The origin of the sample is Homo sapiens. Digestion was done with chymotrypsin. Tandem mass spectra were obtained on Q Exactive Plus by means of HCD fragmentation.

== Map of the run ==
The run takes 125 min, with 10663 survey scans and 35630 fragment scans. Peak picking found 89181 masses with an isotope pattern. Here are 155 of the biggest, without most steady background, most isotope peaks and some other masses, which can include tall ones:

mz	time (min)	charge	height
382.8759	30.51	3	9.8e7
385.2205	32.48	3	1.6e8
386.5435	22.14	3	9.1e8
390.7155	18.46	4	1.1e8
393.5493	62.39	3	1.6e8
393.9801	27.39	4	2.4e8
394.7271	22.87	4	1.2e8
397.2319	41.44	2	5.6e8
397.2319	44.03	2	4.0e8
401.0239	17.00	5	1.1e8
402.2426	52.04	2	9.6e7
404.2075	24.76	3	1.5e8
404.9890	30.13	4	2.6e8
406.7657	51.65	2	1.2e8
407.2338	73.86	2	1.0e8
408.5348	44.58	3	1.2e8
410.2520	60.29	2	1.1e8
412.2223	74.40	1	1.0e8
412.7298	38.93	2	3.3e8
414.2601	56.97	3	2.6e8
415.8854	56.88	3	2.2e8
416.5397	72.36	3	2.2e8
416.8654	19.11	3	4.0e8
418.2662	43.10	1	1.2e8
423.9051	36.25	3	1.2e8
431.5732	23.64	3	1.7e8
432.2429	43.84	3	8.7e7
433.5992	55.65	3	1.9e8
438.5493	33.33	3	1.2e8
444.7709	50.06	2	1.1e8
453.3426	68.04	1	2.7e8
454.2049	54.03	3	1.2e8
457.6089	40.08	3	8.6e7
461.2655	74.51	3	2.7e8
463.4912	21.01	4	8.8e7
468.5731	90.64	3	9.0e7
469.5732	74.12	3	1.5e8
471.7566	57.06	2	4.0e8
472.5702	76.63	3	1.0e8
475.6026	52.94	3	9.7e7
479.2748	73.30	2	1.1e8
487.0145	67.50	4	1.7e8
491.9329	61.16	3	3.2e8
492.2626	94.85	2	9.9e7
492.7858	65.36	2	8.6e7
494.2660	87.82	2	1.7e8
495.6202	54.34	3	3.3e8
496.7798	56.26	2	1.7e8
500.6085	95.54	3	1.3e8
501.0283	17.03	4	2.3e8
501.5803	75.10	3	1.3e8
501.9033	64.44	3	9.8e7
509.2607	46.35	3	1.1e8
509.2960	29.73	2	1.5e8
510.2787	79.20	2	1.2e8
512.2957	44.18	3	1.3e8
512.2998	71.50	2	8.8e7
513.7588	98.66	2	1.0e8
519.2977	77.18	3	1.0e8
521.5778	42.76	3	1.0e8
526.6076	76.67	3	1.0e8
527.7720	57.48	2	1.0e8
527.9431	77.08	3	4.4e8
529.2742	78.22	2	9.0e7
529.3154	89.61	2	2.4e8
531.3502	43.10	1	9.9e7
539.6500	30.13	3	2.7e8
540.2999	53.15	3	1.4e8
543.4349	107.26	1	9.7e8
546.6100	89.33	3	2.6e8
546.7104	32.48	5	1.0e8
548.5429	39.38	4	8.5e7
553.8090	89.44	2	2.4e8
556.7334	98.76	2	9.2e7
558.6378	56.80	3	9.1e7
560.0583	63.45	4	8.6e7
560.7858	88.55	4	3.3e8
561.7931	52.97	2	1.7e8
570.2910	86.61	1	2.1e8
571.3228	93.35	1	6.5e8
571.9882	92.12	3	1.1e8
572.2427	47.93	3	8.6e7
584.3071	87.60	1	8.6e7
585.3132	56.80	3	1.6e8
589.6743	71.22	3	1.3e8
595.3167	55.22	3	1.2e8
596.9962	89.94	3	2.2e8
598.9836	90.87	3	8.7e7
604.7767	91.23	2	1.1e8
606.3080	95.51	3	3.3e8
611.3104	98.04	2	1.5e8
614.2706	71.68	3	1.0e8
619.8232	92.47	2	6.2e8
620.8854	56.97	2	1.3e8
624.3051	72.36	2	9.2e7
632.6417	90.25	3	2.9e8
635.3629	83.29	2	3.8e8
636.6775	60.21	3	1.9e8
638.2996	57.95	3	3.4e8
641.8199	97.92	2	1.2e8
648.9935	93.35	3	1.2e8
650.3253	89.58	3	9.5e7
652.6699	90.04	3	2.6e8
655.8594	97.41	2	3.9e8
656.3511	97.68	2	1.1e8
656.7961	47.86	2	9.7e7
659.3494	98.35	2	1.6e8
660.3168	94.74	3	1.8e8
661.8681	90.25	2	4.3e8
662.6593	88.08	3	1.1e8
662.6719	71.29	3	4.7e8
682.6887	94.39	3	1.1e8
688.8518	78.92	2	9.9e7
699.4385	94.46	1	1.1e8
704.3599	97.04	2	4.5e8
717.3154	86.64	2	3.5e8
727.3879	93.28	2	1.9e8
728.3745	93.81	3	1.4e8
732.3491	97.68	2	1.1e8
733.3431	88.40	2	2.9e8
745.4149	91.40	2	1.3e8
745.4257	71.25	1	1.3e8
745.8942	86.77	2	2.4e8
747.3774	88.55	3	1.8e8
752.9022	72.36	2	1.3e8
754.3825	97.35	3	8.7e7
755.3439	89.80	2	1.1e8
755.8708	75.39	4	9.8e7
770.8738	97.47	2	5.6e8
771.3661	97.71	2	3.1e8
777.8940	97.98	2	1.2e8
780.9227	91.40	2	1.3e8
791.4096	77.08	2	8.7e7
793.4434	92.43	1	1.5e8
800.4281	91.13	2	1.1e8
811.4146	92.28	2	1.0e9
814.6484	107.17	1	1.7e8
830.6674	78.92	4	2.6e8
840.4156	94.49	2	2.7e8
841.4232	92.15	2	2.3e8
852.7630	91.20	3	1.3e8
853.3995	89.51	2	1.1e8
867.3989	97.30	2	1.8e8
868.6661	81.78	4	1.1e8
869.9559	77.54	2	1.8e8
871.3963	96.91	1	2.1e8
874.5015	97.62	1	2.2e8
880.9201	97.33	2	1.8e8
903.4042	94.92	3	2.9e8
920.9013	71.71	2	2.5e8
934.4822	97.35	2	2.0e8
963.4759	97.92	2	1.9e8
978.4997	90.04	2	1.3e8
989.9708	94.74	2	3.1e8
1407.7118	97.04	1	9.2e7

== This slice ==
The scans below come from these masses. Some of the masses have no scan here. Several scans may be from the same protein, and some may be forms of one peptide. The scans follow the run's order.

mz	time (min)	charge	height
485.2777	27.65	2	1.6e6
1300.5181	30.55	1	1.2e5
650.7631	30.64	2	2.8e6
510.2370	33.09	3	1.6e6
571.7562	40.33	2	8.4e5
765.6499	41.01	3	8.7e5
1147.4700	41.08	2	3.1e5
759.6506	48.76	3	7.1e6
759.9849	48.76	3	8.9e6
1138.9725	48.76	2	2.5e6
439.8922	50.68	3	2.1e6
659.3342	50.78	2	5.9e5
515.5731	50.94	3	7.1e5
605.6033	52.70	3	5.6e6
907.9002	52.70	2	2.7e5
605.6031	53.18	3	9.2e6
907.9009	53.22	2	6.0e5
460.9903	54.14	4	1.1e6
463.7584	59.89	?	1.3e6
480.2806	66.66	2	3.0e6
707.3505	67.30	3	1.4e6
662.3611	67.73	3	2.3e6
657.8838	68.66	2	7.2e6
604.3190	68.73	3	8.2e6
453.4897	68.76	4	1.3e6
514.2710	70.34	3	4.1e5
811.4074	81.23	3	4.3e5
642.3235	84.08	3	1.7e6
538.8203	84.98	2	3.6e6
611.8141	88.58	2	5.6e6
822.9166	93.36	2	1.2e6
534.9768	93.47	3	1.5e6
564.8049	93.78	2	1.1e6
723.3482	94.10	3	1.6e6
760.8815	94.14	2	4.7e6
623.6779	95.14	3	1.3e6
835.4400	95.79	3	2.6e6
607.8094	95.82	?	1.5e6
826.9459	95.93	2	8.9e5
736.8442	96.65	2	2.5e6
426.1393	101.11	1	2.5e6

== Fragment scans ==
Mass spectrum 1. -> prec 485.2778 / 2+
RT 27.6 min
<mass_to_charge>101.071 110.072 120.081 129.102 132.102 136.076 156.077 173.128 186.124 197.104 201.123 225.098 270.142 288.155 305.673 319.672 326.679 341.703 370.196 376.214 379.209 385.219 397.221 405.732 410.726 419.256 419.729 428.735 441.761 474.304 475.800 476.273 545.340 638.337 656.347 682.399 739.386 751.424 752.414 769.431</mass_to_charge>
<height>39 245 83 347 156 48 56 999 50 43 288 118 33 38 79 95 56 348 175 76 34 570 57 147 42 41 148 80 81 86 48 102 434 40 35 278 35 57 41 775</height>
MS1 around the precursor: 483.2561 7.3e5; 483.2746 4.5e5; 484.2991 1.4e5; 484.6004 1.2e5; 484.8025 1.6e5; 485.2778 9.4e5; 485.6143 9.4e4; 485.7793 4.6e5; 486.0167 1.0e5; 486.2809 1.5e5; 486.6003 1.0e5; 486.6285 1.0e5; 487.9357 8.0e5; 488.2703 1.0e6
Ions assigned: y1 +L 132.102; y4 +RSV 474.304; y5 +A 545.340; y6 +H 682.399; y6^2 341.703; y7 +S 769.431; y7^2 385.219; y8^2 +L 441.761; b2 +SL 201.123; b3 +S 288.155; b6^2 +HAR 326.679; b7 +S 739.386; b7^2 370.196; b8^2 +V 419.729; y7-H2O 751.424; y7-H2O^2 376.214; b3-H2O 270.142; b8-H2O^2 410.726; a2 173.128; prec-H2O^2 476.273; int SH-CO 197.104; int SH 225.098; Imm-H 110.072
Peptide: SLSHARSVL
How sure: 99%
Competing matches: n/a
From: D-glutamate cyclase, mitochondrial (DGLUCY, Q7Z3D6)

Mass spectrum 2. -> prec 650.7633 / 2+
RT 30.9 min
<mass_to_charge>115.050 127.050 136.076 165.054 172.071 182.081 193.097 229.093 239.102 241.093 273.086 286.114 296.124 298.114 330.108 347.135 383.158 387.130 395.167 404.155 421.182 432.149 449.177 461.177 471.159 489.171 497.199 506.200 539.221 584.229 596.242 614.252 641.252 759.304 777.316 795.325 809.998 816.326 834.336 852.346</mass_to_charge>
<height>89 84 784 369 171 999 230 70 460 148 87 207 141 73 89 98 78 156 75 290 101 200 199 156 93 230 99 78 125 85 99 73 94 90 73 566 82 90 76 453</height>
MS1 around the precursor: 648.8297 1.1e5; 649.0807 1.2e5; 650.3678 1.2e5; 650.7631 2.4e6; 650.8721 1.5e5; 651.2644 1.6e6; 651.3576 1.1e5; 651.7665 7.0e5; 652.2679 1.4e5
Ions assigned: y1 +Y 182.081; y2 +G 239.102; y3 +G 296.124; y4 +S 383.158; y6 +GG 497.199; y7 +S 584.229; y8 +G 641.252; y10 +PG 795.325; y11 +G 852.346; b2 +GG 115.050; b3 +G 172.071; b4 +N 286.114; b5 +Y 449.177; b6 +G 506.200; y10-H2O 777.316; y11-H2O 834.336; b5-NH3 432.149; b6-NH3 489.171; a5 421.182; int GGN 229.093; Imm-Y 136.076
Peptide: GGGNYGPGGSGGSGGY
How sure: 99%
Competing matches: n/a
From: Heterogeneous nuclear ribonucleoproteins A2/B1 (HNRNPA2B1, P22626)

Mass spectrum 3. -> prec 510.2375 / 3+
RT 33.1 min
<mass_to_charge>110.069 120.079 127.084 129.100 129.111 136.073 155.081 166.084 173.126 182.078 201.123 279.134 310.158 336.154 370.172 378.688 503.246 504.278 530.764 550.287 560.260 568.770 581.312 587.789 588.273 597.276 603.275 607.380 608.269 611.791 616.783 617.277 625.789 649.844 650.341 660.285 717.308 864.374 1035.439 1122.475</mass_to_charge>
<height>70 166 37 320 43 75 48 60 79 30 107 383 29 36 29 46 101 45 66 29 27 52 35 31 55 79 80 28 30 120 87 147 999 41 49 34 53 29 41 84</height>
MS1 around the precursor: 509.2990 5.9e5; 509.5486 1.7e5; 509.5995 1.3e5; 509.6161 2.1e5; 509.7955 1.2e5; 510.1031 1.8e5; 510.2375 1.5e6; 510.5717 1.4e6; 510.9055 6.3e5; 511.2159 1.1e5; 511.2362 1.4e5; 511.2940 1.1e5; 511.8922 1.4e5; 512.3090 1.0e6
Ions assigned: y1 +Y 182.078; y2 +P 279.134; y3 +G 336.154; b10^2 503.246; b11^2 +M 568.770; b12^2 +G 597.276; b13^2 +G 625.789; y8-NH3 864.374; b4-NH3 370.172; b11-NH3^2 560.260; b12-H2O^2 588.273; b13-H2O^2 616.783; b13-NH3^2 617.277; int GP 155.081; Imm-F 120.079; Imm-Y 136.073
Peptide: KSGNFGGSRNMGGPY
How sure: 90%
Competing matches: n/a
From: Heterogeneous nuclear ribonucleoproteins A2/B1 (HNRNPA2B1, P22626)

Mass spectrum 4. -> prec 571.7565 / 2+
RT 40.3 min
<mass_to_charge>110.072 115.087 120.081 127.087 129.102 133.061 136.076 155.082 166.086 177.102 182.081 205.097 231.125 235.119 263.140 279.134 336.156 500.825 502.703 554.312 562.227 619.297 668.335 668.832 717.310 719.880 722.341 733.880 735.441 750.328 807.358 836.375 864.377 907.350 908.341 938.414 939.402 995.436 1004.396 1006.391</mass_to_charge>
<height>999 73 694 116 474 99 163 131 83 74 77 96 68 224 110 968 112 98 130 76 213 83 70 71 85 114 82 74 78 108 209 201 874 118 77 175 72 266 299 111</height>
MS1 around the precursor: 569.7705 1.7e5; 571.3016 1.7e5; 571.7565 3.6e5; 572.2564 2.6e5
Compared with scan 3, the neutral mass is about 386.19 Da lighter. The peaks in common include scan 3's y1, y2 and y3.
Ions assigned: y1 +Y 182.081; y2 +P 279.134; y3 +G 336.156; y9 938.414; y10 +G 995.436; b2 +FG 205.097; b6 619.297; b7 +M 750.328; b8 +G 807.358; b9 +G 864.377; a2 177.102; a7 722.341; int GP-CO 127.087; int GP 155.082; Imm-F 120.081; Imm-Y 136.076
Peptide: FGGSRNMGGPY
How sure: 99%
Competing matches: n/a
From: Heterogeneous nuclear ribonucleoproteins A2/B1 (HNRNPA2B1, P22626)

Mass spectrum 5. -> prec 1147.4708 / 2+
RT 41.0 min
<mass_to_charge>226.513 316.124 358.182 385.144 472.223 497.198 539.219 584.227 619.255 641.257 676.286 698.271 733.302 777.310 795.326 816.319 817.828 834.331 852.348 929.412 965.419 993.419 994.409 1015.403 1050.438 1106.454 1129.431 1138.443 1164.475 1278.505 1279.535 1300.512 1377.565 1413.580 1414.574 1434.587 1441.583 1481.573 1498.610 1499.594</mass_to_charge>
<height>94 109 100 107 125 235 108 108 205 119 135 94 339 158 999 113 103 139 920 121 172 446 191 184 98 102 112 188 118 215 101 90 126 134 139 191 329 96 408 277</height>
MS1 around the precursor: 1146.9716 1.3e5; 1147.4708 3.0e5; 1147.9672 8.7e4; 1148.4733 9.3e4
Ions assigned: y6 497.198; y7 +S 584.227; y8 +G 641.257; y9 +G 698.271; y10 +P 795.326; y11 +G 852.348; y12 +Y 1015.403; y16 1300.512; b4 358.182; b5 +N 472.223; b6 +M(+15.99) 619.255; b7 +G 676.286; b8 +G 733.302; b10 +PY 993.419; b11 +G 1050.438; b13 +GG 1164.475; b14 +N 1278.505; b15 +Y 1441.583; b16 +G 1498.610; y10-H2O 777.310; y11-H2O 834.331; b16-NH3 1481.573; b18-H2O^2 817.828; a10 965.419; prec-NH3^2 1138.443
Peptide: GGSRNM(+15.99)GGPYGGGNYGPGGSGGSGGY picked at isotope +1
How sure: 99%
Competing matches: n/a
From: Heterogeneous nuclear ribonucleoproteins A2/B1 (HNRNPA2B1, P22626)

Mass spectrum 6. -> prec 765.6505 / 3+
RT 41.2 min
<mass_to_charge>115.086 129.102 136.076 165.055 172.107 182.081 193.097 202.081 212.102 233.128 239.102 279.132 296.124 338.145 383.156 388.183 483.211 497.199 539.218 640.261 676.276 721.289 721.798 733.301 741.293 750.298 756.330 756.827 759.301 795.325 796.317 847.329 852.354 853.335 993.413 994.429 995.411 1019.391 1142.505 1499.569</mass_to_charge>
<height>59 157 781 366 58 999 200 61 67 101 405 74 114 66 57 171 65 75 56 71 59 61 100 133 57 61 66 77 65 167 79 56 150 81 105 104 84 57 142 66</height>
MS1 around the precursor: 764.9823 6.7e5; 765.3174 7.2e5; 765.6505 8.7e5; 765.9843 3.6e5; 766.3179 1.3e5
Ions assigned: y1 +Y 182.081; y2 +G 239.102; y3 +G 296.124; y4 +S 383.156; y6 +GG 497.199; y10 795.325; y11 +G 852.354; b3 +GGS 202.081; b7 676.276; b8 +G 733.301; b10 +PY 993.413; b15^2 721.289; b16-NH3^2 741.293; prec-NH3^3 759.301; int GGP 212.102; Imm-Y 136.076
Peptide: GGSRNM(+15.99)GGPYGGGNYGPGGSGGSGGY picked at isotope +2
How sure: 85%
Competing matches: GGSRNM(+15.99)GGPYGGGN(+0.98)YGPGGSGGSGGY picked at isotope +1 (prob. 5%)
The 1 Da shift has two readings: isotope or deamidation.
From: Heterogeneous nuclear ribonucleoproteins A2/B1 (HNRNPA2B1, P22626)

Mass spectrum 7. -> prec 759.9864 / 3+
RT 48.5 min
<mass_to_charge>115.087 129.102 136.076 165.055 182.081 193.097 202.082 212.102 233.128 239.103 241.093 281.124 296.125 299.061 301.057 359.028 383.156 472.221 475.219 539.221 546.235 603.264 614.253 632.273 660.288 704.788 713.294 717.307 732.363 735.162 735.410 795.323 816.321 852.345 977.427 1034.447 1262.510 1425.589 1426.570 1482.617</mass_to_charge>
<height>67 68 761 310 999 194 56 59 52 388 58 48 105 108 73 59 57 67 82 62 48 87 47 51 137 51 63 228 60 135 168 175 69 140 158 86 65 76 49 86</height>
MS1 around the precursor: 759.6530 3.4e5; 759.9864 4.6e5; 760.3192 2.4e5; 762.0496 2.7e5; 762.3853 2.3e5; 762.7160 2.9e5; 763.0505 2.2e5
Ions assigned: y1 +Y 182.081; y2 +G 239.103; y3 +G 296.125; y4 +S 383.156; y10 795.323; y11 +G 852.345; b3 +GGS 202.082; b5 +RN 472.221; b6 +M 603.264; b7 +G 660.288; b8 +G 717.307; b10 +PY 977.427; b11 +G 1034.447; b12^2 +G 546.235; b15 +GNY 1425.589; b15^2 713.294; b16 +G 1482.617; b15-NH3^2 704.788; int GGP 212.102; Imm-Y 136.076
Peptide: GGSRNMGGPYGGGNYGPGGSGGSGGY picked at isotope +1
How sure: 99%
Competing matches: n/a
From: Heterogeneous nuclear ribonucleoproteins A2/B1 (HNRNPA2B1, P22626)

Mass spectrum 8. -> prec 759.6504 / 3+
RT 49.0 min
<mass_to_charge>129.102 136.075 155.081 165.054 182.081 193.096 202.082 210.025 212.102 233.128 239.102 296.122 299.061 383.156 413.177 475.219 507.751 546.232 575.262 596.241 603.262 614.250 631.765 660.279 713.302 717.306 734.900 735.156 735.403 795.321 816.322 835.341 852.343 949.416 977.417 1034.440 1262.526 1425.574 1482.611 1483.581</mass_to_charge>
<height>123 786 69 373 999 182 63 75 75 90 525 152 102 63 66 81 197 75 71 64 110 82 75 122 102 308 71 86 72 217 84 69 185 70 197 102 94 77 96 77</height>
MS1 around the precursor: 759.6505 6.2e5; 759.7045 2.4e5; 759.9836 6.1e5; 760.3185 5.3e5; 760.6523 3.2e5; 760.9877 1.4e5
Against scan 2, the neutral mass is about 976.42 Da heavier. The peaks in common include that scan's y1, y2, y3, y4, y10 and y11. Moved by the same mass: that scan's b4 to 1262.526 (b14 here), b5 to 1425.574 (b15 here), b6 to 1482.611 (b16 here).
Ions assigned: y1 +Y 182.081; y2 +G 239.102; y3 +G 296.122; y4 +S 383.156; y10 795.321; y11 +G 852.343; b3 +GGS 202.082; b6 +RNM 603.262; b7 +G 660.279; b8 +G 717.306; b10 +PY 977.417; b11 +G 1034.440; b12^2 +G 546.232; b14 +GN 1262.526; b14^2 631.765; b15 +Y 1425.574; b15^2 713.302; b16 +G 1482.611; int GP 155.081; int GGP 212.102; int PGGSGG 413.177; Imm-Y 136.075
Peptide: GGSRNMGGPYGGGNYGPGGSGGSGGY
How sure: 99%
Competing matches: n/a
From: Heterogeneous nuclear ribonucleoproteins A2/B1 (HNRNPA2B1, P22626)

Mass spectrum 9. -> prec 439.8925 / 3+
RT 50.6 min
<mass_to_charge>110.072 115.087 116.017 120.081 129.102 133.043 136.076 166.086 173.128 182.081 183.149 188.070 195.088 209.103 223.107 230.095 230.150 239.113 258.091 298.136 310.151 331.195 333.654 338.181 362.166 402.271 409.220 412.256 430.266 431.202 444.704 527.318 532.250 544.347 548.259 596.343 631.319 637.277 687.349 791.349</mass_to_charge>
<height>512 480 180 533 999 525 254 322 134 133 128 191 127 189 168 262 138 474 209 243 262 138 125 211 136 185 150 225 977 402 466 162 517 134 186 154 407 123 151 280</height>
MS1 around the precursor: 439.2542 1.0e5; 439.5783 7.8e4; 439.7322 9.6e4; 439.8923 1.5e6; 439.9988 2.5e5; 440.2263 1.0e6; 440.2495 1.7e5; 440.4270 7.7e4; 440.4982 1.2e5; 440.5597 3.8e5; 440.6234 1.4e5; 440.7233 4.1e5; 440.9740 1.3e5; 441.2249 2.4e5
Ions assigned: y1 +F 166.086; y2 +G 223.107; y4 +HA 431.202; y5 +T 532.250; y6 +V 631.319; y7 +C(+57.02) 791.349; y8^2 +P 444.704; b2 +KT 230.150; b3 +T 331.195; b4 +V 430.266; b5 +P 527.318; b6 +C(+57.02) 687.349; b4-H2O 412.256; a4 402.271; int HA 209.103; int PC(+57.02)-CO 230.095; int TH 239.113; int PC(+57.02) 258.091; int THA 310.151; int VTH 338.181; int VTHA 409.220; Imm-H 110.072; Imm-F 120.081; Imm-C(cam) 133.043
Peptide: KTTVPC(+57.02)VTHAGF
How sure: 99%
Competing matches: n/a
From: a variant or close relative of D-glutamate cyclase, mitochondrial (DGLUCY, Q7Z3D6)

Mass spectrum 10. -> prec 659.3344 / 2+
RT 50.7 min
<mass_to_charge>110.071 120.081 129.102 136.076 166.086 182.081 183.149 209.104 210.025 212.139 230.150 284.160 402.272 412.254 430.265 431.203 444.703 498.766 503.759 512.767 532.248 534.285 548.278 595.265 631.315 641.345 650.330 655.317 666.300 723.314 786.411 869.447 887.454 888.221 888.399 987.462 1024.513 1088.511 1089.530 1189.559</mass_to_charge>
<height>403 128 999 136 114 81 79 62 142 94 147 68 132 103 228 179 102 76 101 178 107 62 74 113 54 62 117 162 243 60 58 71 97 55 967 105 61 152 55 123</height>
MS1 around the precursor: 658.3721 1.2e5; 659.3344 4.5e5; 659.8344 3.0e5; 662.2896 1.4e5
The same neutral mass as scan 9, in a different charge state and at about the same time. The peaks in common include scan 9's b2, b4, y1, y4, y5, y6 and y8^2.
Ions assigned: y1 +F 166.086; y4 +HAG 431.203; y5 +T 532.248; y6 +V 631.315; y8 +PC(+57.02) 888.399; y8^2 444.703; y9 +V 987.462; y10 +T 1088.511; y11 +T 1189.559; b2 +KT 230.150; b4 +TV 430.265; b7 +PC(+57.02)V 786.411; b8 +T 887.454; b9 +H 1024.513; b9^2 512.767; b10^2 +A 548.278; b2-H2O 212.139; b4-H2O 412.254; b8-H2O 869.447; b9-H2O^2 503.759; prec-H2O^2 650.330; int HA 209.104; int PC(+57.02)VTH 595.265; int PC(+57.02)VTHA 666.300; Imm-H 110.071; Imm-F 120.081
Peptide: KTTVPC(+57.02)VTHAGF
How sure: 99%
Competing matches: n/a
From: a variant or close relative of D-glutamate cyclase, mitochondrial (DGLUCY, Q7Z3D6)

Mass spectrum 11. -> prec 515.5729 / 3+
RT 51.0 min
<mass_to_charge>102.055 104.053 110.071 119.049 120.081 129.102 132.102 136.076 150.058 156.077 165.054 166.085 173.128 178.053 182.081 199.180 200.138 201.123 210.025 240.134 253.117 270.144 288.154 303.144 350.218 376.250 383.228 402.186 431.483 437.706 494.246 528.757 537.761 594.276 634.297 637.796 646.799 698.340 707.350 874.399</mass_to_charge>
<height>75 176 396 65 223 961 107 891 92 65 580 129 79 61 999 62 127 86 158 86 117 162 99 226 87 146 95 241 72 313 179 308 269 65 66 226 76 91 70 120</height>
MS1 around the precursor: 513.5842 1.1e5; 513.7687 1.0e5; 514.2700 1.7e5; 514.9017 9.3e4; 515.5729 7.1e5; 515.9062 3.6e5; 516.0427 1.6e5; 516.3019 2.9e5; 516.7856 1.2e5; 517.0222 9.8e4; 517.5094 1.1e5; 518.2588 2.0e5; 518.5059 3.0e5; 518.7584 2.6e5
Ions assigned: y1 +Y 182.081; y2 +A 253.117; b7^2 402.186; b8 +A 874.399; b8^2 437.706; b9^2 +I 494.246; b10^2 +S 537.761; b12^2 +MS 646.799; b10-H2O^2 528.757; b11-H2O^2 594.276; b12-H2O^2 637.796; int IS-CO 173.128; int IS 201.123; Imm-E 102.055; Imm-M 104.053; Imm-H 110.071; Imm-F 120.081; Imm-Y 136.076
Peptide: KFESSSHAISMSAY
How sure: 90%
Competing matches: n/a
From: Exocyst complex component 4 (EXOC4, Q96A65)

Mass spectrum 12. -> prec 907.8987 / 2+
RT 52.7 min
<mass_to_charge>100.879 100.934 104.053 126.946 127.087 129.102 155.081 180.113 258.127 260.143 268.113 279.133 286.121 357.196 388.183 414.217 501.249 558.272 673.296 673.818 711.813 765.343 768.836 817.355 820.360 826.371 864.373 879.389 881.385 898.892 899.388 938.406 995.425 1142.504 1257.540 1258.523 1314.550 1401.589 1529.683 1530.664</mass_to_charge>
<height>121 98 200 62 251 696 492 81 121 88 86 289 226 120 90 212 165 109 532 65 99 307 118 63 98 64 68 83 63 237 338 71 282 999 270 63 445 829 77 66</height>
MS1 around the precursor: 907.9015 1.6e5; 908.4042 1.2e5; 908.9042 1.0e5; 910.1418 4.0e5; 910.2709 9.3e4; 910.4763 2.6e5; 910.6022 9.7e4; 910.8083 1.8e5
Against scan 3, the neutral mass is about 286.09 Da heavier. Recurring here: that scan's y2. Shifted by that mass, divided by the ion's charge: that scan's b11^2 to 711.813 (b14^2 here), b13^2 to 768.836 (b16^2 here).
Ions assigned: y2 +PY 279.133; y8 881.385; y9 +G 938.406; y10 +G 995.425; y11 +F 1142.504; y12 +N(+0.98) 1257.540; y13 +G 1314.550; y14 +S 1401.589; y15 +K 1529.683; y15^2 765.343; y17^2 +PM 879.389; b2 +GP 155.081; b3 +M 286.121; b4 +K 414.217; b5 +S 501.249; b6 +G 558.272; b7 +N(+0.98) 673.296; b8 +F 820.360; b14^2 711.813; b16^2 +GG 768.836; b17^2 +P 817.355; y8-NH3 864.373; b3-H2O 268.113; a2 127.087; a3 258.127; prec-H2O^2 898.892; prec-NH3^2 899.388; int MK 260.143; int PMK 357.196; int KSGN(+0.98) 388.183; Imm-M 104.053
Peptide: GPMKSGN(+0.98)FGGSRNMGGPY
How sure: 99%
Competing matches: n/a
From: Heterogeneous nuclear ribonucleoproteins A2/B1 (HNRNPA2B1, P22626)

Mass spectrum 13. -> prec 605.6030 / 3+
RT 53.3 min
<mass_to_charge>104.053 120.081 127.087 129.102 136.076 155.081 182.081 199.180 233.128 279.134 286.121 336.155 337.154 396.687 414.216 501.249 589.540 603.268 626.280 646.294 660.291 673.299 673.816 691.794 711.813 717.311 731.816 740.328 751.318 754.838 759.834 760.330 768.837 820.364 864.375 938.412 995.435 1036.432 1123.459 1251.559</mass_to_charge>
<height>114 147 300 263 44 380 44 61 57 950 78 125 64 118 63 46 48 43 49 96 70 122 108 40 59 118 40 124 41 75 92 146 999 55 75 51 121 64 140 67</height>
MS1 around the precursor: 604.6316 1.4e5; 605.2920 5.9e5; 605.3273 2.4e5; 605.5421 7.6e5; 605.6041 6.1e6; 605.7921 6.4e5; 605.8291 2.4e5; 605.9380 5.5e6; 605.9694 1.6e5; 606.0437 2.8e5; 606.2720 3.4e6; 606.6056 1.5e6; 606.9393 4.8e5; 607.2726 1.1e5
Same neutral mass as scan 12, in a different charge state. Recurring here: that scan's b5, b7, b8, b14^2, b16^2, y2, y9 and y10.
Ions assigned: y1 +Y 182.081; y2 +P 279.134; y3 +G 336.155; y9 938.412; y10 +G 995.435; b2 +GP 155.081; b3 +M 286.121; b4 +K 414.216; b5 +S 501.249; b7 +GN(+0.98) 673.299; b7^2 337.154; b8 +F 820.364; b13^2 646.294; b14^2 +M 711.813; b15^2 +G 740.328; b16^2 +G 768.837; b15-NH3^2 731.816; b16-H2O^2 759.834; b16-NH3^2 760.330; a2 127.087; Imm-M 104.053; Imm-F 120.081; Imm-Y 136.076
Peptide: GPMKSGN(+0.98)FGGSRNMGGPY
How sure: 95%
Competing matches: n/a
From: Heterogeneous nuclear ribonucleoproteins A2/B1 (HNRNPA2B1, P22626)

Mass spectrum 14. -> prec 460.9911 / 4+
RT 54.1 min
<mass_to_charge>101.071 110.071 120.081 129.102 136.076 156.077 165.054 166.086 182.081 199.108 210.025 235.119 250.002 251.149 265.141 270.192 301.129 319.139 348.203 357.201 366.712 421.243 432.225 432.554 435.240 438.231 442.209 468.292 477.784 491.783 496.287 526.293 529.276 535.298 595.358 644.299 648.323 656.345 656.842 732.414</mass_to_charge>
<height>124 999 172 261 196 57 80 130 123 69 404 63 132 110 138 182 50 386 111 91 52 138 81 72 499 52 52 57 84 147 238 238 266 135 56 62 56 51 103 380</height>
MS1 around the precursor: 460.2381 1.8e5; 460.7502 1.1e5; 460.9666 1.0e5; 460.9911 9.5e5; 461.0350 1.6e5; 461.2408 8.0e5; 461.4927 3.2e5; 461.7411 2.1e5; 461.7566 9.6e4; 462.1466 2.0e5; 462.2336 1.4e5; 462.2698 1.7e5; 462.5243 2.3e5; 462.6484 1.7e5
Ions assigned: y1 +Y 182.081; y2 +H 319.139; y3 +L 432.225; y4 +P 529.276; y4^2 265.141; y5 +D 644.299; b2 +RI 270.192; b4 +PE 496.287; b5 +V 595.358; b6 +H 732.414; b6^2 366.712; b7^2 +H 435.240; b8^2 +I 491.783; b9^2 +S 535.298; b9^3 357.201; b11^2 +QD 656.842; b11^3 438.231; y2-H2O 301.129; b9-H2O^2 526.293; b11-NH3^2 648.323; a4 468.292; int HI 251.149; int PLH 348.203; Imm-Q 101.071; Imm-H 110.071; Imm-Y 136.076
Peptide: RIPEVHHISQDPLHY
How sure: 99%
Competing matches: n/a
From: D-glutamate cyclase, mitochondrial (DGLUCY, Q7Z3D6)

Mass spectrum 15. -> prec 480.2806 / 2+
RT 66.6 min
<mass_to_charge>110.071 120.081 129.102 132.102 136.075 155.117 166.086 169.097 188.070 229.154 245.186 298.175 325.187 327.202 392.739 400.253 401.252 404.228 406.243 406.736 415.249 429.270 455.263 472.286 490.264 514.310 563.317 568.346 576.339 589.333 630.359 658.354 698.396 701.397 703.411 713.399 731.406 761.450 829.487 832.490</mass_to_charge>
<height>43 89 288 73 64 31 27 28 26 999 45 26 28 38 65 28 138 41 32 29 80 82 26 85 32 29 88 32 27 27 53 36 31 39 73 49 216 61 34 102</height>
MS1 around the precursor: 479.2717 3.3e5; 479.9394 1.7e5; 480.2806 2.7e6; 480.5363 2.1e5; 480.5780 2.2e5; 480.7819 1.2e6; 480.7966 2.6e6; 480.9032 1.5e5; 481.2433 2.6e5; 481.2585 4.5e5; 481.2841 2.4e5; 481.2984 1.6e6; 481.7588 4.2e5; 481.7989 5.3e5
Ions assigned: y1 +L 132.102; y2 +P 229.154; b4 400.253; b5 +Y 563.317; b7 +PA 731.406; b7-H2O 713.399; a7 703.411; int PA 169.097; Imm-Y 136.075
Peptide: TKGLYPAPL
How sure: 85%
Competing matches: n/a

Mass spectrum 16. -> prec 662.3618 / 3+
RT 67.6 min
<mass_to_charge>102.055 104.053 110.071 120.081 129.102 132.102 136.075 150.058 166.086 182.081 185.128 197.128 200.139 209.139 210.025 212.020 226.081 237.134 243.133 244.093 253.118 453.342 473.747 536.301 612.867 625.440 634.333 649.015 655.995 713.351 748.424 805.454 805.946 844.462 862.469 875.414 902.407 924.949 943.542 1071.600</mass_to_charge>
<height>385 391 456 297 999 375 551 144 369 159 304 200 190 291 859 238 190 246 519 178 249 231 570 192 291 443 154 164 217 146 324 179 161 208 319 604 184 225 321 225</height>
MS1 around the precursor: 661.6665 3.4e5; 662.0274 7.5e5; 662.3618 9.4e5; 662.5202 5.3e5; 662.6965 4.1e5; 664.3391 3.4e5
Ions assigned: y1 +L 132.102; b2 +LA 185.128; b6 625.440; b13^2 612.867; b16^2 +VGD 748.424; b18^2 +GG 805.454; b19^2 +N 862.469; y2-H2O 243.133; Imm-E 102.055
Peptide: LAAKKIPGISSTGVGDGGNEL picked at isotope +1
How sure: 90%
Competing matches: n/a
From: D-glutamate cyclase, mitochondrial (DGLUCY, Q7Z3D6)

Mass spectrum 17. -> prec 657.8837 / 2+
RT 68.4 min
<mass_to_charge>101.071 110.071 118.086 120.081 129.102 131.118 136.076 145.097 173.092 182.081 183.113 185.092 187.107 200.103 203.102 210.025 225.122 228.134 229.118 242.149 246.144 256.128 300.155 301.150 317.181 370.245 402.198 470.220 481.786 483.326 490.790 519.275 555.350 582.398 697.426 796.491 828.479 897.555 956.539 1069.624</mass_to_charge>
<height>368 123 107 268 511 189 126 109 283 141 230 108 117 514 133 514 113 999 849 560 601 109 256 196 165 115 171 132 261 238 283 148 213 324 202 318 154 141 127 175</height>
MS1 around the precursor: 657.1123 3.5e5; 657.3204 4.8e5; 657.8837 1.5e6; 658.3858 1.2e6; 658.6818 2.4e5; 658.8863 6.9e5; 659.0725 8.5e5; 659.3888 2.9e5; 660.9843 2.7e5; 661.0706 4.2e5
Ions assigned: y1 +V 118.086; y2 +Q 246.144; y3 +A 317.181; y5 +TT 519.275; b2 +IQ 242.149; b3 +K 370.245; b4 +L 483.326; b5 +V 582.398; b6 +D 697.426; b7 +V 796.491; b10 +TTA 1069.624; y2-H2O 228.134; y2-NH3 229.118; y3-NH3 300.155; b2-NH3 225.122; b9-H2O^2 490.790; int TA-CO 145.097; int TA 173.092; int TT-H2O 185.092; int AQ 200.103; int TT 203.102; int TAQ 301.150; int TTAQ 402.198; Imm-Q 101.071
Peptide: IQKLVDVTTAQV
How sure: 99%
Competing matches: n/a
From: D-glutamate cyclase, mitochondrial (DGLUCY, Q7Z3D6)

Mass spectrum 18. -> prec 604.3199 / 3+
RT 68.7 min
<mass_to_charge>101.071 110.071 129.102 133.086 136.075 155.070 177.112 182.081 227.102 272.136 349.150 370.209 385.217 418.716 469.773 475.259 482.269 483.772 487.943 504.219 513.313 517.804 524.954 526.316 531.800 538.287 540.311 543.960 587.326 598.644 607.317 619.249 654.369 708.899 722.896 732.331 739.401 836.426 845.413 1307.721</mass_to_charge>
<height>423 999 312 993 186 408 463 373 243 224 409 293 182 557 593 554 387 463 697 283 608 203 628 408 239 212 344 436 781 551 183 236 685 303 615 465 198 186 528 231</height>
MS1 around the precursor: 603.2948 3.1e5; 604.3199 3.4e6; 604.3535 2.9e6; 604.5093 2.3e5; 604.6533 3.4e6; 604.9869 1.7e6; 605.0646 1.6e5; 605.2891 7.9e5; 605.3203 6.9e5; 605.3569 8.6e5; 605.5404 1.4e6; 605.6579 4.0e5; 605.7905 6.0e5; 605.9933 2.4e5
Ions assigned: y1 +Y 182.081; y4 +HQG 504.219; y5 +D 619.249; y6 +I 732.331; y7 +L 845.413; b2 +RD 272.136; b3 +L 385.217; b4 +K 513.313; b6 +PE 739.401; b6^2 370.209; b8^2 +NL 483.772; b9^2 +L 540.311; b11 +ID 1307.721; b11^2 654.369; b12^2 +H 722.896; y3-H2O 349.150; b7-NH3 836.426; b7-NH3^2 418.716; b8-NH3^2 475.259; b9-NH3^2 531.800; prec-NH3^3 598.644; int PE 227.102; Imm-Q 101.071; Imm-H 110.071; Imm-Y 136.075
Peptide: RDLKPENLLIDHQGY
How sure: 99%
Competing matches: n/a
From: cAMP-dependent protein kinase catalytic subunit beta (PRKACB, P22694)

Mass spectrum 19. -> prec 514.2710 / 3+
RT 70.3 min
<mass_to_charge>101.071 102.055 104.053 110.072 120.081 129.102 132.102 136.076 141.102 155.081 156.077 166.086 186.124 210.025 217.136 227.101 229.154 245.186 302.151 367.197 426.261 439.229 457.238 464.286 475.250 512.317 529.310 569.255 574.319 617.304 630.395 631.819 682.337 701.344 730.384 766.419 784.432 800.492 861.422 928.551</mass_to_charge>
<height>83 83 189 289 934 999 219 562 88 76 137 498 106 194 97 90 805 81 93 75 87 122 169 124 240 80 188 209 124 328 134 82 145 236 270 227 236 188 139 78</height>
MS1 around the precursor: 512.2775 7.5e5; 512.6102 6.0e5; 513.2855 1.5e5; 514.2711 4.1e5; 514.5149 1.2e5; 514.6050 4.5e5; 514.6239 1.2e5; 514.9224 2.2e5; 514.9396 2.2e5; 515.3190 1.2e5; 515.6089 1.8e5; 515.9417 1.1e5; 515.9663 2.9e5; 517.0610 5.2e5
Ions assigned: y1 +F 166.086; y4 +KGI 464.286; b2 +KG 186.124; b5 +TST 475.250; b7 +PE 701.344; b12^2 631.819; b5-H2O 457.238; Imm-E 102.055; Imm-F 120.081; Imm-Y 136.076
Peptide: KGTSTPEYNVKGIF
How sure: 90%
Competing matches: n/a
From: Calpain-5 (CAPN5, O15484)

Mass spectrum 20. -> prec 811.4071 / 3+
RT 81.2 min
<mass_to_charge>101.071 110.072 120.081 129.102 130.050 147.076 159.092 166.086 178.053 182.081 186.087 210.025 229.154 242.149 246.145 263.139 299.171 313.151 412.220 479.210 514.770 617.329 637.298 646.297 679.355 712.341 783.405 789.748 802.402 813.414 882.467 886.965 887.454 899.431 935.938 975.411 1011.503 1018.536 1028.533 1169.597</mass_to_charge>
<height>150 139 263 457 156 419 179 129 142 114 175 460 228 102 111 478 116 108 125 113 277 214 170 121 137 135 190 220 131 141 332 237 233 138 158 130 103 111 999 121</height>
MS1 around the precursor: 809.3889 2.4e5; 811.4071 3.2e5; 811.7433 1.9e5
Ions assigned: y1 +Q 147.076; y2 +V 246.145; y5 +KDQ 617.329; y9 1028.533; y9^2 514.770; y1-NH3 130.050; y7-NH3 813.414; y9-NH3 1011.503; b10-H2O 975.411; a1 101.071; int IQG 299.171; int PTN 313.151; int PTNV 412.220
Peptide: QATC(+57.02)TSLGSSIQGLPTNVKDQVQ
How sure: 60%
Competing matches: n/a
From: Perilipin-3 (PLIN3, O60664), if the peptide is right

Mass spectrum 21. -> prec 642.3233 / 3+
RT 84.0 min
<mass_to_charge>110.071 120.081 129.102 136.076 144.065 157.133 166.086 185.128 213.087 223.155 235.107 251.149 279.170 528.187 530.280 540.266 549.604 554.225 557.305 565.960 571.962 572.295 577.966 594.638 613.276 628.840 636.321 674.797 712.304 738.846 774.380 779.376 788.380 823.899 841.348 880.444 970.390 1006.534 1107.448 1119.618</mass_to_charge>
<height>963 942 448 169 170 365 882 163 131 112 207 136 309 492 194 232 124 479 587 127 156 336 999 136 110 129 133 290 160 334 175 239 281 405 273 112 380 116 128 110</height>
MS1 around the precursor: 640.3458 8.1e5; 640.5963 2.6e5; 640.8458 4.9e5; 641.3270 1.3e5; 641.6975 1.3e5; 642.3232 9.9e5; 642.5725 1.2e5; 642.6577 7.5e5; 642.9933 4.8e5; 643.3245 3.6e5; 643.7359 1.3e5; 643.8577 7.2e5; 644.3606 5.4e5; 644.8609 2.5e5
Ions assigned: y1 +F 166.086; y2 +I 279.170; y15^3 594.638; b1 +(+42.01)-T 144.065; b4 +SC(+57.02)H 528.187; b6 +IA 712.304; b7 +E 841.348; b8 +E 970.390; b9 +H 1107.448; b9^2 554.225; b11^2 +IQ 674.797; b12^2 +K 738.846; b13^2 +V 788.380; b14^2 +A 823.899; b15^2 +I 880.444; b2-H2O 213.087; b13-H2O^2 779.376; prec-H2O^3 636.321; int IA-CO 157.133; int IA 185.128; int HI-CO 223.155; int HI 251.149; Imm-H 110.071; Imm-F 120.081
Peptide: (+42.01)-TSC(+57.02)HIAEEHIQKVAIF
How sure: 99%
Competing matches: n/a
From: Aspartoacylase (ASPA, P45381)

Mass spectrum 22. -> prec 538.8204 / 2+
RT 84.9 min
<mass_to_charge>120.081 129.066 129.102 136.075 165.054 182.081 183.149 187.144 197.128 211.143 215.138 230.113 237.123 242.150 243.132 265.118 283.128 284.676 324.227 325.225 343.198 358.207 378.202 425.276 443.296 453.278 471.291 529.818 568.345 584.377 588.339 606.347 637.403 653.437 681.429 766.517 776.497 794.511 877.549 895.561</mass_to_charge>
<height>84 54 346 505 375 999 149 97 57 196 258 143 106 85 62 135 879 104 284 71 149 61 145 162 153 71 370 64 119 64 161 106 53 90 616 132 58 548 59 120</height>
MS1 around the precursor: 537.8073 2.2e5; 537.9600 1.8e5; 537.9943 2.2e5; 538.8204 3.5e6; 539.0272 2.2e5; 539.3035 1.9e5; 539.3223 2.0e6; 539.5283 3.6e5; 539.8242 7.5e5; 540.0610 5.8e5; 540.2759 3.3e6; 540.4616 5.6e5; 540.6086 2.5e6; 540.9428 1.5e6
Ions assigned: y1 +Y 182.081; y2 +T 283.128; y5 +PIL 606.347; b3 +KTQ 358.207; b4 +I 471.291; b5 +P 568.345; b5^2 284.676; b6 +I 681.429; b7 +L 794.511; b8 +T 895.561; y2-H2O 265.118; y3-H2O 378.202; y5-H2O 588.339; b4-H2O 453.278; b7-H2O 776.497; b8-H2O 877.549; a4 443.296; a6 653.437; a7 766.517; prec-H2O^2 529.818; int IP-CO 183.149; int LT-CO 187.144; int LT-H2O 197.128; int IP 211.143; int LT 215.138; int TQ 230.113; int QI 242.150; int IPI 324.227; int TQI 343.198; int PILT 425.276; Imm-Y 136.075
Peptide: KTQIPILTY
How sure: 99%
Competing matches: n/a
From: D-glutamate cyclase, mitochondrial (DGLUCY, Q7Z3D6)

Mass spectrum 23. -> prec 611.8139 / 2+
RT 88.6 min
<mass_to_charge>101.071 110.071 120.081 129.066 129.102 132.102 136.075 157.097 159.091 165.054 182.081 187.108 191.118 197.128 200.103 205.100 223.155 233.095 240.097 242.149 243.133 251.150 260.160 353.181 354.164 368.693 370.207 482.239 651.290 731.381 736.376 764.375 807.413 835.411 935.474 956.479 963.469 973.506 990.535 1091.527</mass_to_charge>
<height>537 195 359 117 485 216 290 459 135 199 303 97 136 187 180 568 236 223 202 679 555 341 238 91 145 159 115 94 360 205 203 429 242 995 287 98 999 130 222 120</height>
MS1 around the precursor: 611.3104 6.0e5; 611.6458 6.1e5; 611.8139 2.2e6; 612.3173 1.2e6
Ions assigned: y1 +L 132.102; y2 +Q 260.160; y8 990.535; b2 +TM 233.095; b5 +FRD 651.290; b6 +I 764.375; b7 +A 835.411; b8 +Q 963.469; b8^2 482.239; b9 +Q 1091.527; y2-H2O 242.149; y2-NH3 243.133; y3-H2O 370.207; y8-NH3 973.506; a2 205.100; a6 736.376; a7 807.413; a8 935.474; int AQ 200.103; Imm-Q 101.071; Imm-F 120.081
Peptide: TMFRDIAQQL
How sure: 99%
Competing matches: n/a
From: Perilipin-3 (PLIN3, O60664)

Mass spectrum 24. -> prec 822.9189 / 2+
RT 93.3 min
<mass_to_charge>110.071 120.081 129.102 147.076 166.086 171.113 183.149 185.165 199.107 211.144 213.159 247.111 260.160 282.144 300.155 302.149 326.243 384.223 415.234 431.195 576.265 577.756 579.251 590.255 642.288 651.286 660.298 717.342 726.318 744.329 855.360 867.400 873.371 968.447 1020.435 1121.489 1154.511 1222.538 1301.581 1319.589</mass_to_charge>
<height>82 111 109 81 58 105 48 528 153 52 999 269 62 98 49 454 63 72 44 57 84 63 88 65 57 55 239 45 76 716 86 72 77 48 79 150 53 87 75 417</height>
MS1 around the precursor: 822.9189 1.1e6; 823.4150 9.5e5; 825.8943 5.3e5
Ions assigned: y1 +F 166.086; y5 590.255; y7 +PG 744.329; y8 +E 873.371; y9 +F 1020.435; y10 +T 1121.489; y11 +T 1222.538; y12 +P 1319.589; y12^2 660.298; b2 +VI 213.159; b3 +I 326.243; y7-H2O 726.318; y8-H2O 855.360; y12-H2O 1301.581; y12-H2O^2 651.286; a2 185.165; int PT-CO 171.113; int IP-CO 183.149; int PT 199.107; int IP 211.144; int PTT-H2O 282.144; int PTT 300.155; int PTTFE 576.265; int PGHTGE 579.251; Imm-H 110.071; Imm-F 120.081
Peptide: VIIPTTFEPGHTGEF
How sure: 99%
Competing matches: n/a
From: Calpain-5 (CAPN5, O15484)

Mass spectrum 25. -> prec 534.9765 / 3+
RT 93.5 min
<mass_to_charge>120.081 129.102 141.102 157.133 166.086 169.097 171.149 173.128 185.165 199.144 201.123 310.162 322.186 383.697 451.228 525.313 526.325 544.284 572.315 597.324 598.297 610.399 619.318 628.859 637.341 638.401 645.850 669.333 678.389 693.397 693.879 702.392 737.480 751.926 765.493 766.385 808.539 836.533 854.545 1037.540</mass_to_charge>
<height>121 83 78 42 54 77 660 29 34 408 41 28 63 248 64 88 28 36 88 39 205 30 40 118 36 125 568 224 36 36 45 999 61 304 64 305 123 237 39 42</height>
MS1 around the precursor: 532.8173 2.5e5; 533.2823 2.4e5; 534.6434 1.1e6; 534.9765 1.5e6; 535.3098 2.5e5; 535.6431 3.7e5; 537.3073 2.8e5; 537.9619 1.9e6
Ions assigned: y1 +F 166.086; y2 +R 322.186; y3 +E 451.228; y4 +F 598.297; y5 +A 669.333; y6 +P 766.385; y6^2 383.697; y9 +SLA 1037.540; y10^2 +R 597.324; y11^2 +P 645.850; y12^2 +L 702.392; y13^2 +V 751.926; b2 +VV 199.144; b7 765.493; b8 +A 836.533; y11-NH3^2 637.341; y12-NH3^2 693.879; a2 171.149; a8 808.539; int AP-CO 141.102; int AP 169.097; int SL-CO 173.128; int SL 201.123; int PRSLA 525.313; Imm-F 120.081
Peptide: VVLPRSLAPAFERF picked at isotope +1
How sure: 99%
Competing matches: n/a
From: D-glutamate cyclase, mitochondrial (DGLUCY, Q7Z3D6)

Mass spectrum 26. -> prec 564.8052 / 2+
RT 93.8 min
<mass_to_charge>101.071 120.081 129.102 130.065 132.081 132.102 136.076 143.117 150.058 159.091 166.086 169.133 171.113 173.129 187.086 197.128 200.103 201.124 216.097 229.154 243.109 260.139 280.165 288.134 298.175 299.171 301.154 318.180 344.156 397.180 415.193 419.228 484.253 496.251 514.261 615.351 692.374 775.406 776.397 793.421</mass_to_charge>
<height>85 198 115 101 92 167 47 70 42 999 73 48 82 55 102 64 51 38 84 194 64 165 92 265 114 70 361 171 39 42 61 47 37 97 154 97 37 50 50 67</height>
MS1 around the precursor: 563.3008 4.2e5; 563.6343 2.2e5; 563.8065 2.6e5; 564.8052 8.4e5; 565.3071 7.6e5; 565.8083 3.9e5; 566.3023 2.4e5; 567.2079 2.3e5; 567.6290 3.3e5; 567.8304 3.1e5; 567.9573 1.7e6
Ions assigned: y1 +L 132.102; y2 +W 318.180; y3 +T 419.228; y5 +PV 615.351; b2 +VA 171.113; b3 +Q 299.171; b5 +NT 514.261; b5-H2O 496.251; b7-H2O 692.374; b8-H2O 793.421; a2 143.117; int PV-CO 169.133; int VT-CO 173.129; int PV 197.128; int AQ 200.103; int VT 201.124; int NT 216.097; int QN 243.109; int TW-CO 260.139; int TPV-H2O 280.165; int TW 288.134; int TPV 298.175; int QNT 344.156; int AQNT 415.193; int PVTW 484.253; Imm-Q 101.071; Imm-W 159.091
Peptide: VAQNTPVTWL
How sure: 99%
Competing matches: n/a
From: Perilipin-3 (PLIN3, O60664)

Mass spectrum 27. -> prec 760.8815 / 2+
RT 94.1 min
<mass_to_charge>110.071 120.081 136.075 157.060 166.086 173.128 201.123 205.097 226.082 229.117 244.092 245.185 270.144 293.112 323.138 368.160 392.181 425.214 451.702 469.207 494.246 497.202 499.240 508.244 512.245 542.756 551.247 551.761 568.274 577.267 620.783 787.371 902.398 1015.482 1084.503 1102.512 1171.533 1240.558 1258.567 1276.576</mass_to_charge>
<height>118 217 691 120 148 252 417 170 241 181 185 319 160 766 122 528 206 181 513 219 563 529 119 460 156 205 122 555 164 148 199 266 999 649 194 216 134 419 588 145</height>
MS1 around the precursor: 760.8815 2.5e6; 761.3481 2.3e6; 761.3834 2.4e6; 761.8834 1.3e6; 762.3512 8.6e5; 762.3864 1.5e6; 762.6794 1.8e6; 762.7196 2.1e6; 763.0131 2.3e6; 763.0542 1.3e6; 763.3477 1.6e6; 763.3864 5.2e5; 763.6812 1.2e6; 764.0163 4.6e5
Ions assigned: y2 +IL 245.185; b4 425.214; b5 +S 512.245; b7 +FQ 787.371; b8 +D 902.398; b8^2 451.702; b9 +L 1015.482; b9^2 508.244; b10 +S 1102.512; b10^2 551.761; b12 +SS 1276.576; b2-H2O 157.060; b3-H2O 270.144; b9-H2O^2 499.240; b10-H2O 1084.503; b10-H2O^2 542.756; b11-H2O 1171.533; b12-H2O 1258.567; int SI-CO 173.128; int SI 201.123; int DL 229.117; int QD 244.092; Imm-H 110.071; Imm-F 120.081
Peptide: SSIHSFQDLSSSIL
How sure: 99%
Competing matches: n/a
From: Perilipin-3 (PLIN3, O60664)

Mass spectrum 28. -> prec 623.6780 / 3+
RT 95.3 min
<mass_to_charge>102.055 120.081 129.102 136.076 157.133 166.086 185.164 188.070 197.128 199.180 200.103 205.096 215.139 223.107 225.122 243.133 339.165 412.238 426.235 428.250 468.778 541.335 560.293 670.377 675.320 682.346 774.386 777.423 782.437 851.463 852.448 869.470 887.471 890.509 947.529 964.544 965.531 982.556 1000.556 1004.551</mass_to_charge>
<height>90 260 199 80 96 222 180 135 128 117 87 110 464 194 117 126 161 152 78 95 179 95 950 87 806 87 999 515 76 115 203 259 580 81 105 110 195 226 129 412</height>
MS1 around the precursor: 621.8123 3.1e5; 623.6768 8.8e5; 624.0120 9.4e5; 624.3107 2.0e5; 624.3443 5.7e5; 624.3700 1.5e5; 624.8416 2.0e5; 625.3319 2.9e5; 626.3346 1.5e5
Ions assigned: y1 +W 205.096; y4 +QRA 560.293; y5 +D 675.320; y6 +V 774.386; y7 +I 887.471; y8 +I 1000.556; b2 +QA 200.103; b8 869.470; b9 +I 982.556; b8-H2O 851.463; b8-NH3 852.448; b8-H2O^2 426.235; b9-H2O 964.544; b9-NH3 965.531; int LE-CO 215.139; int LE-H2O 225.122; int LE 243.133; int KEVA 428.250; Imm-E 102.055
Peptide: QALEKEVAIIVDQRAW
How sure: 90%
Competing matches: n/a
From: D-glutamate cyclase, mitochondrial (DGLUCY, Q7Z3D6)

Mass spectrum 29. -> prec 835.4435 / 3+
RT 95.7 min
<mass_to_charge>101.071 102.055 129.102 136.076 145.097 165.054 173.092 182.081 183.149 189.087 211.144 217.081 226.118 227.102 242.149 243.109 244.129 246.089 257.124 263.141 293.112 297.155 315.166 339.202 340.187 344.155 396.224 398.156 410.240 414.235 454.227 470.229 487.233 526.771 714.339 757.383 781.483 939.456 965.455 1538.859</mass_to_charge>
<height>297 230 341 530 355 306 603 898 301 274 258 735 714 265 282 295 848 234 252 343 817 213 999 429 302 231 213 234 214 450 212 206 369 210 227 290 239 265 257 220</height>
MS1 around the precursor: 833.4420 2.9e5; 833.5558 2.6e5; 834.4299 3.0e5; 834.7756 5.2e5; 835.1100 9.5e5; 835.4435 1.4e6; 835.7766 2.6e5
Ions assigned: y1 +Y 182.081; y3 +SE 398.156; y9 965.455; b2 +TA 173.092; b3 +A 244.129; b4 +A 315.166; b5 +V 414.235; b9 757.383; y2-H2O 293.112; b3-H2O 226.118; b4-H2O 297.155; b5-H2O 396.224; a2 145.097; int PI-CO 183.149; int SE-CO 189.087; int PI 211.144; int SE 217.081; int EP 227.102; int QI 242.149; int GAQ 257.124; int QPI 339.202; int LEP 340.187; int SGAQ 344.155; int AQPI 410.240; Imm-Q 101.071; Imm-E 102.055; Imm-Y 136.076
Peptide: TAAAVSGAQPILSKLEPQIASASEY picked at isotope +2
How sure: 90%
Competing matches: n/a
From: Perilipin-3 (PLIN3, O60664)

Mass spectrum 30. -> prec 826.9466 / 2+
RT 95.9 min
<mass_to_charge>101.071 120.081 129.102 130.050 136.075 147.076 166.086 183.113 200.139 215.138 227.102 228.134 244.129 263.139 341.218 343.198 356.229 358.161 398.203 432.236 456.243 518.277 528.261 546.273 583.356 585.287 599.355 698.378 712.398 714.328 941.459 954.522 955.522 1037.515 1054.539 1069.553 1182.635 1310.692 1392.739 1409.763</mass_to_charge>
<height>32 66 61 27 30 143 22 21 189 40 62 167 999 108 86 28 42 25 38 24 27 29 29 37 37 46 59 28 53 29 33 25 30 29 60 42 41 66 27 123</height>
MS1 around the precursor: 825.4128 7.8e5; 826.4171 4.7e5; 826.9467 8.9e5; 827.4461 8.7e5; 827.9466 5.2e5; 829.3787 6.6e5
Ions assigned: y1 +Q 147.076; y2 +P 244.129; y3 +V 343.198; y5 +KQ 599.355; y8 +ENI 955.522; b2 +NL 228.134; b3 +L 341.218; b4 +D 456.243; b5 +E 585.287; b6 +I 698.378; b8 +EN 941.459; b9 +I 1054.539; b10 +K 1182.635; b11 +Q 1310.692; b12 +V 1409.763; y1-NH3 130.050; y2-NH3 227.102; b9-NH3 1037.515; b12-NH3 1392.739; a2 200.139; int NIK 356.229; int LDE 358.161; Imm-Q 101.071
Peptide: NLLDEIENIKQVPQ
How sure: 99%
Competing matches: n/a
From: Exocyst complex component 4 (EXOC4, Q96A65)

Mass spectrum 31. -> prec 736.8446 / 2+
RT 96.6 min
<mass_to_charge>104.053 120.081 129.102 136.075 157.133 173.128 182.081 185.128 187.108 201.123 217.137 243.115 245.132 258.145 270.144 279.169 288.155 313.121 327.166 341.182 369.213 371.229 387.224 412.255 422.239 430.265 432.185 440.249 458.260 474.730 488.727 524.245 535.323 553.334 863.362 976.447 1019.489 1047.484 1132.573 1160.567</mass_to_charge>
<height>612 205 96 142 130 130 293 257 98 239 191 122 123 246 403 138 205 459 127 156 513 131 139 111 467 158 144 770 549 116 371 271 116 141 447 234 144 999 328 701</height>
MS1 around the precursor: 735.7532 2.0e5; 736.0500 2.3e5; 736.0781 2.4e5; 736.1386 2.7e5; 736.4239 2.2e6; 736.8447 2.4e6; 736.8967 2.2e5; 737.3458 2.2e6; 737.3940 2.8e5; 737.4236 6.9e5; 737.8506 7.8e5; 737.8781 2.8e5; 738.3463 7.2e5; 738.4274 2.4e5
Ions assigned: y1 +Y 182.081; y2 +M 313.121; b8 863.362; b8^2 432.185; b9 +L 976.447; b9^2 488.727; b10 +A 1047.484; b10^2 524.245; b11 +L 1160.567; a10 1019.489; a11 1132.573; int LA-CO 157.133; int LA 185.128; int LM-CO 217.137; int LM 245.132; Imm-M 104.053; Imm-F 120.081; Imm-Y 136.075
Peptide: DNRGSFGELALMY
How sure: 90%
Competing matches: n/a
From: cAMP-dependent protein kinase type II-alpha regulatory subunit (PRKAR2A, P13861) (or a close relative)

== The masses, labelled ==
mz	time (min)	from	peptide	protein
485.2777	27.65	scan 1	SLSHARSVL	DGLUCY
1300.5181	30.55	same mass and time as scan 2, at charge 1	GGGNYGPGGSGGSGGY	HNRNPA2B1
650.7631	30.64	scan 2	GGGNYGPGGSGGSGGY	HNRNPA2B1
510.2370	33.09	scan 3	KSGNFGGSRNMGGPY	HNRNPA2B1
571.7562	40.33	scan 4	FGGSRNMGGPY	HNRNPA2B1
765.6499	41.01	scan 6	GGSRNM(+15.99)GGPYGGGNYGPGGSGGSGGY picked at isotope +2	HNRNPA2B1
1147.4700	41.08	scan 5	GGSRNM(+15.99)GGPYGGGNYGPGGSGGSGGY picked at isotope +1	HNRNPA2B1
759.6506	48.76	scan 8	GGSRNMGGPYGGGNYGPGGSGGSGGY	HNRNPA2B1
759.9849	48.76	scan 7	GGSRNMGGPYGGGNYGPGGSGGSGGY picked at isotope +1	HNRNPA2B1
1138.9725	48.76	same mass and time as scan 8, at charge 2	GGSRNMGGPYGGGNYGPGGSGGSGGY	HNRNPA2B1
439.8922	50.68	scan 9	KTTVPC(+57.02)VTHAGF	a variant or close relative of DGLUCY
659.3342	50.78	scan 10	KTTVPC(+57.02)VTHAGF	a variant or close relative of DGLUCY
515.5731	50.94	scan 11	KFESSSHAISMSAY	EXOC4
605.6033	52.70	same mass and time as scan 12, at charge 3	GPMKSGN(+0.98)FGGSRNMGGPY	HNRNPA2B1
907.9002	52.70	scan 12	GPMKSGN(+0.98)FGGSRNMGGPY	HNRNPA2B1
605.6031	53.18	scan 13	GPMKSGN(+0.98)FGGSRNMGGPY	HNRNPA2B1
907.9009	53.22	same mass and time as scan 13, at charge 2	GPMKSGN(+0.98)FGGSRNMGGPY	HNRNPA2B1
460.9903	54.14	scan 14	RIPEVHHISQDPLHY	DGLUCY
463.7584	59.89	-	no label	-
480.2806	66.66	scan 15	TKGLYPAPL	-
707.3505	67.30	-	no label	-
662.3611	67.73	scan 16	LAAKKIPGISSTGVGDGGNEL picked at isotope +1	DGLUCY
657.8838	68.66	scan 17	IQKLVDVTTAQV	DGLUCY
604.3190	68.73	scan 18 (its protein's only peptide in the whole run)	RDLKPENLLIDHQGY	PRKACB (rests on one peptide)
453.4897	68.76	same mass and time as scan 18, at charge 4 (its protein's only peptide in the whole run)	RDLKPENLLIDHQGY	PRKACB (rests on one peptide)
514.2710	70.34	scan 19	KGTSTPEYNVKGIF	CAPN5
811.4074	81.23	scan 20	QATC(+57.02)TSLGSSIQGLPTNVKDQVQ (uncertain)	PLIN3, if the peptide is right
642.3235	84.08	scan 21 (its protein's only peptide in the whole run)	(+42.01)-TSC(+57.02)HIAEEHIQKVAIF	ASPA (rests on one peptide)
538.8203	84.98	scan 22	KTQIPILTY	DGLUCY
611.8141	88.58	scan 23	TMFRDIAQQL	PLIN3
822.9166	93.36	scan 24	VIIPTTFEPGHTGEF	CAPN5
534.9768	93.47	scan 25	VVLPRSLAPAFERF picked at isotope +1	DGLUCY
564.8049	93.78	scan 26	VAQNTPVTWL	PLIN3
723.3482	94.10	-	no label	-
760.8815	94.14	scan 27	SSIHSFQDLSSSIL	PLIN3
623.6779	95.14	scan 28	QALEKEVAIIVDQRAW	DGLUCY
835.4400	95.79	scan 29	TAAAVSGAQPILSKLEPQIASASEY picked at isotope +2	PLIN3
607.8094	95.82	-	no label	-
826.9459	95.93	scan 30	NLLDEIENIKQVPQ	EXOC4
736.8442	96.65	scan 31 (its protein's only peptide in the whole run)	DNRGSFGELALMY	PRKAR2A (or a close relative) (rests on one peptide)
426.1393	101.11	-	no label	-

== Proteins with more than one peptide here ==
- Scans 1, 9, 10, 14, 16, 17, 22, 25 and 28: 8 peptides of D-glutamate cyclase, mitochondrial (DGLUCY, Q7Z3D6) or of its close relatives.
- Scans 2, 3, 4, 5, 6, 7, 8, 12 and 13: 5 peptides of Heterogeneous nuclear ribonucleoproteins A2/B1 (HNRNPA2B1, P22626). These scans cover residues 314-347 of its 353 residues.
- Scans 11 and 30: 2 peptides of Exocyst complex component 4 (EXOC4, Q96A65). These scans cover residues 126-139 and 443-456 of its 974 residues.
- Scans 19 and 24: 2 peptides of Calpain-5 (CAPN5, O15484). These scans cover residues 469-483 and 555-568 of its 640 residues.
- Scans 23, 26, 27 and 29: 4 peptides of Perilipin-3 (PLIN3, O60664). These scans cover residues 71-95, 328-337, 374-387 and 408-417 of its 434 residues. Scan 20 may belong here too.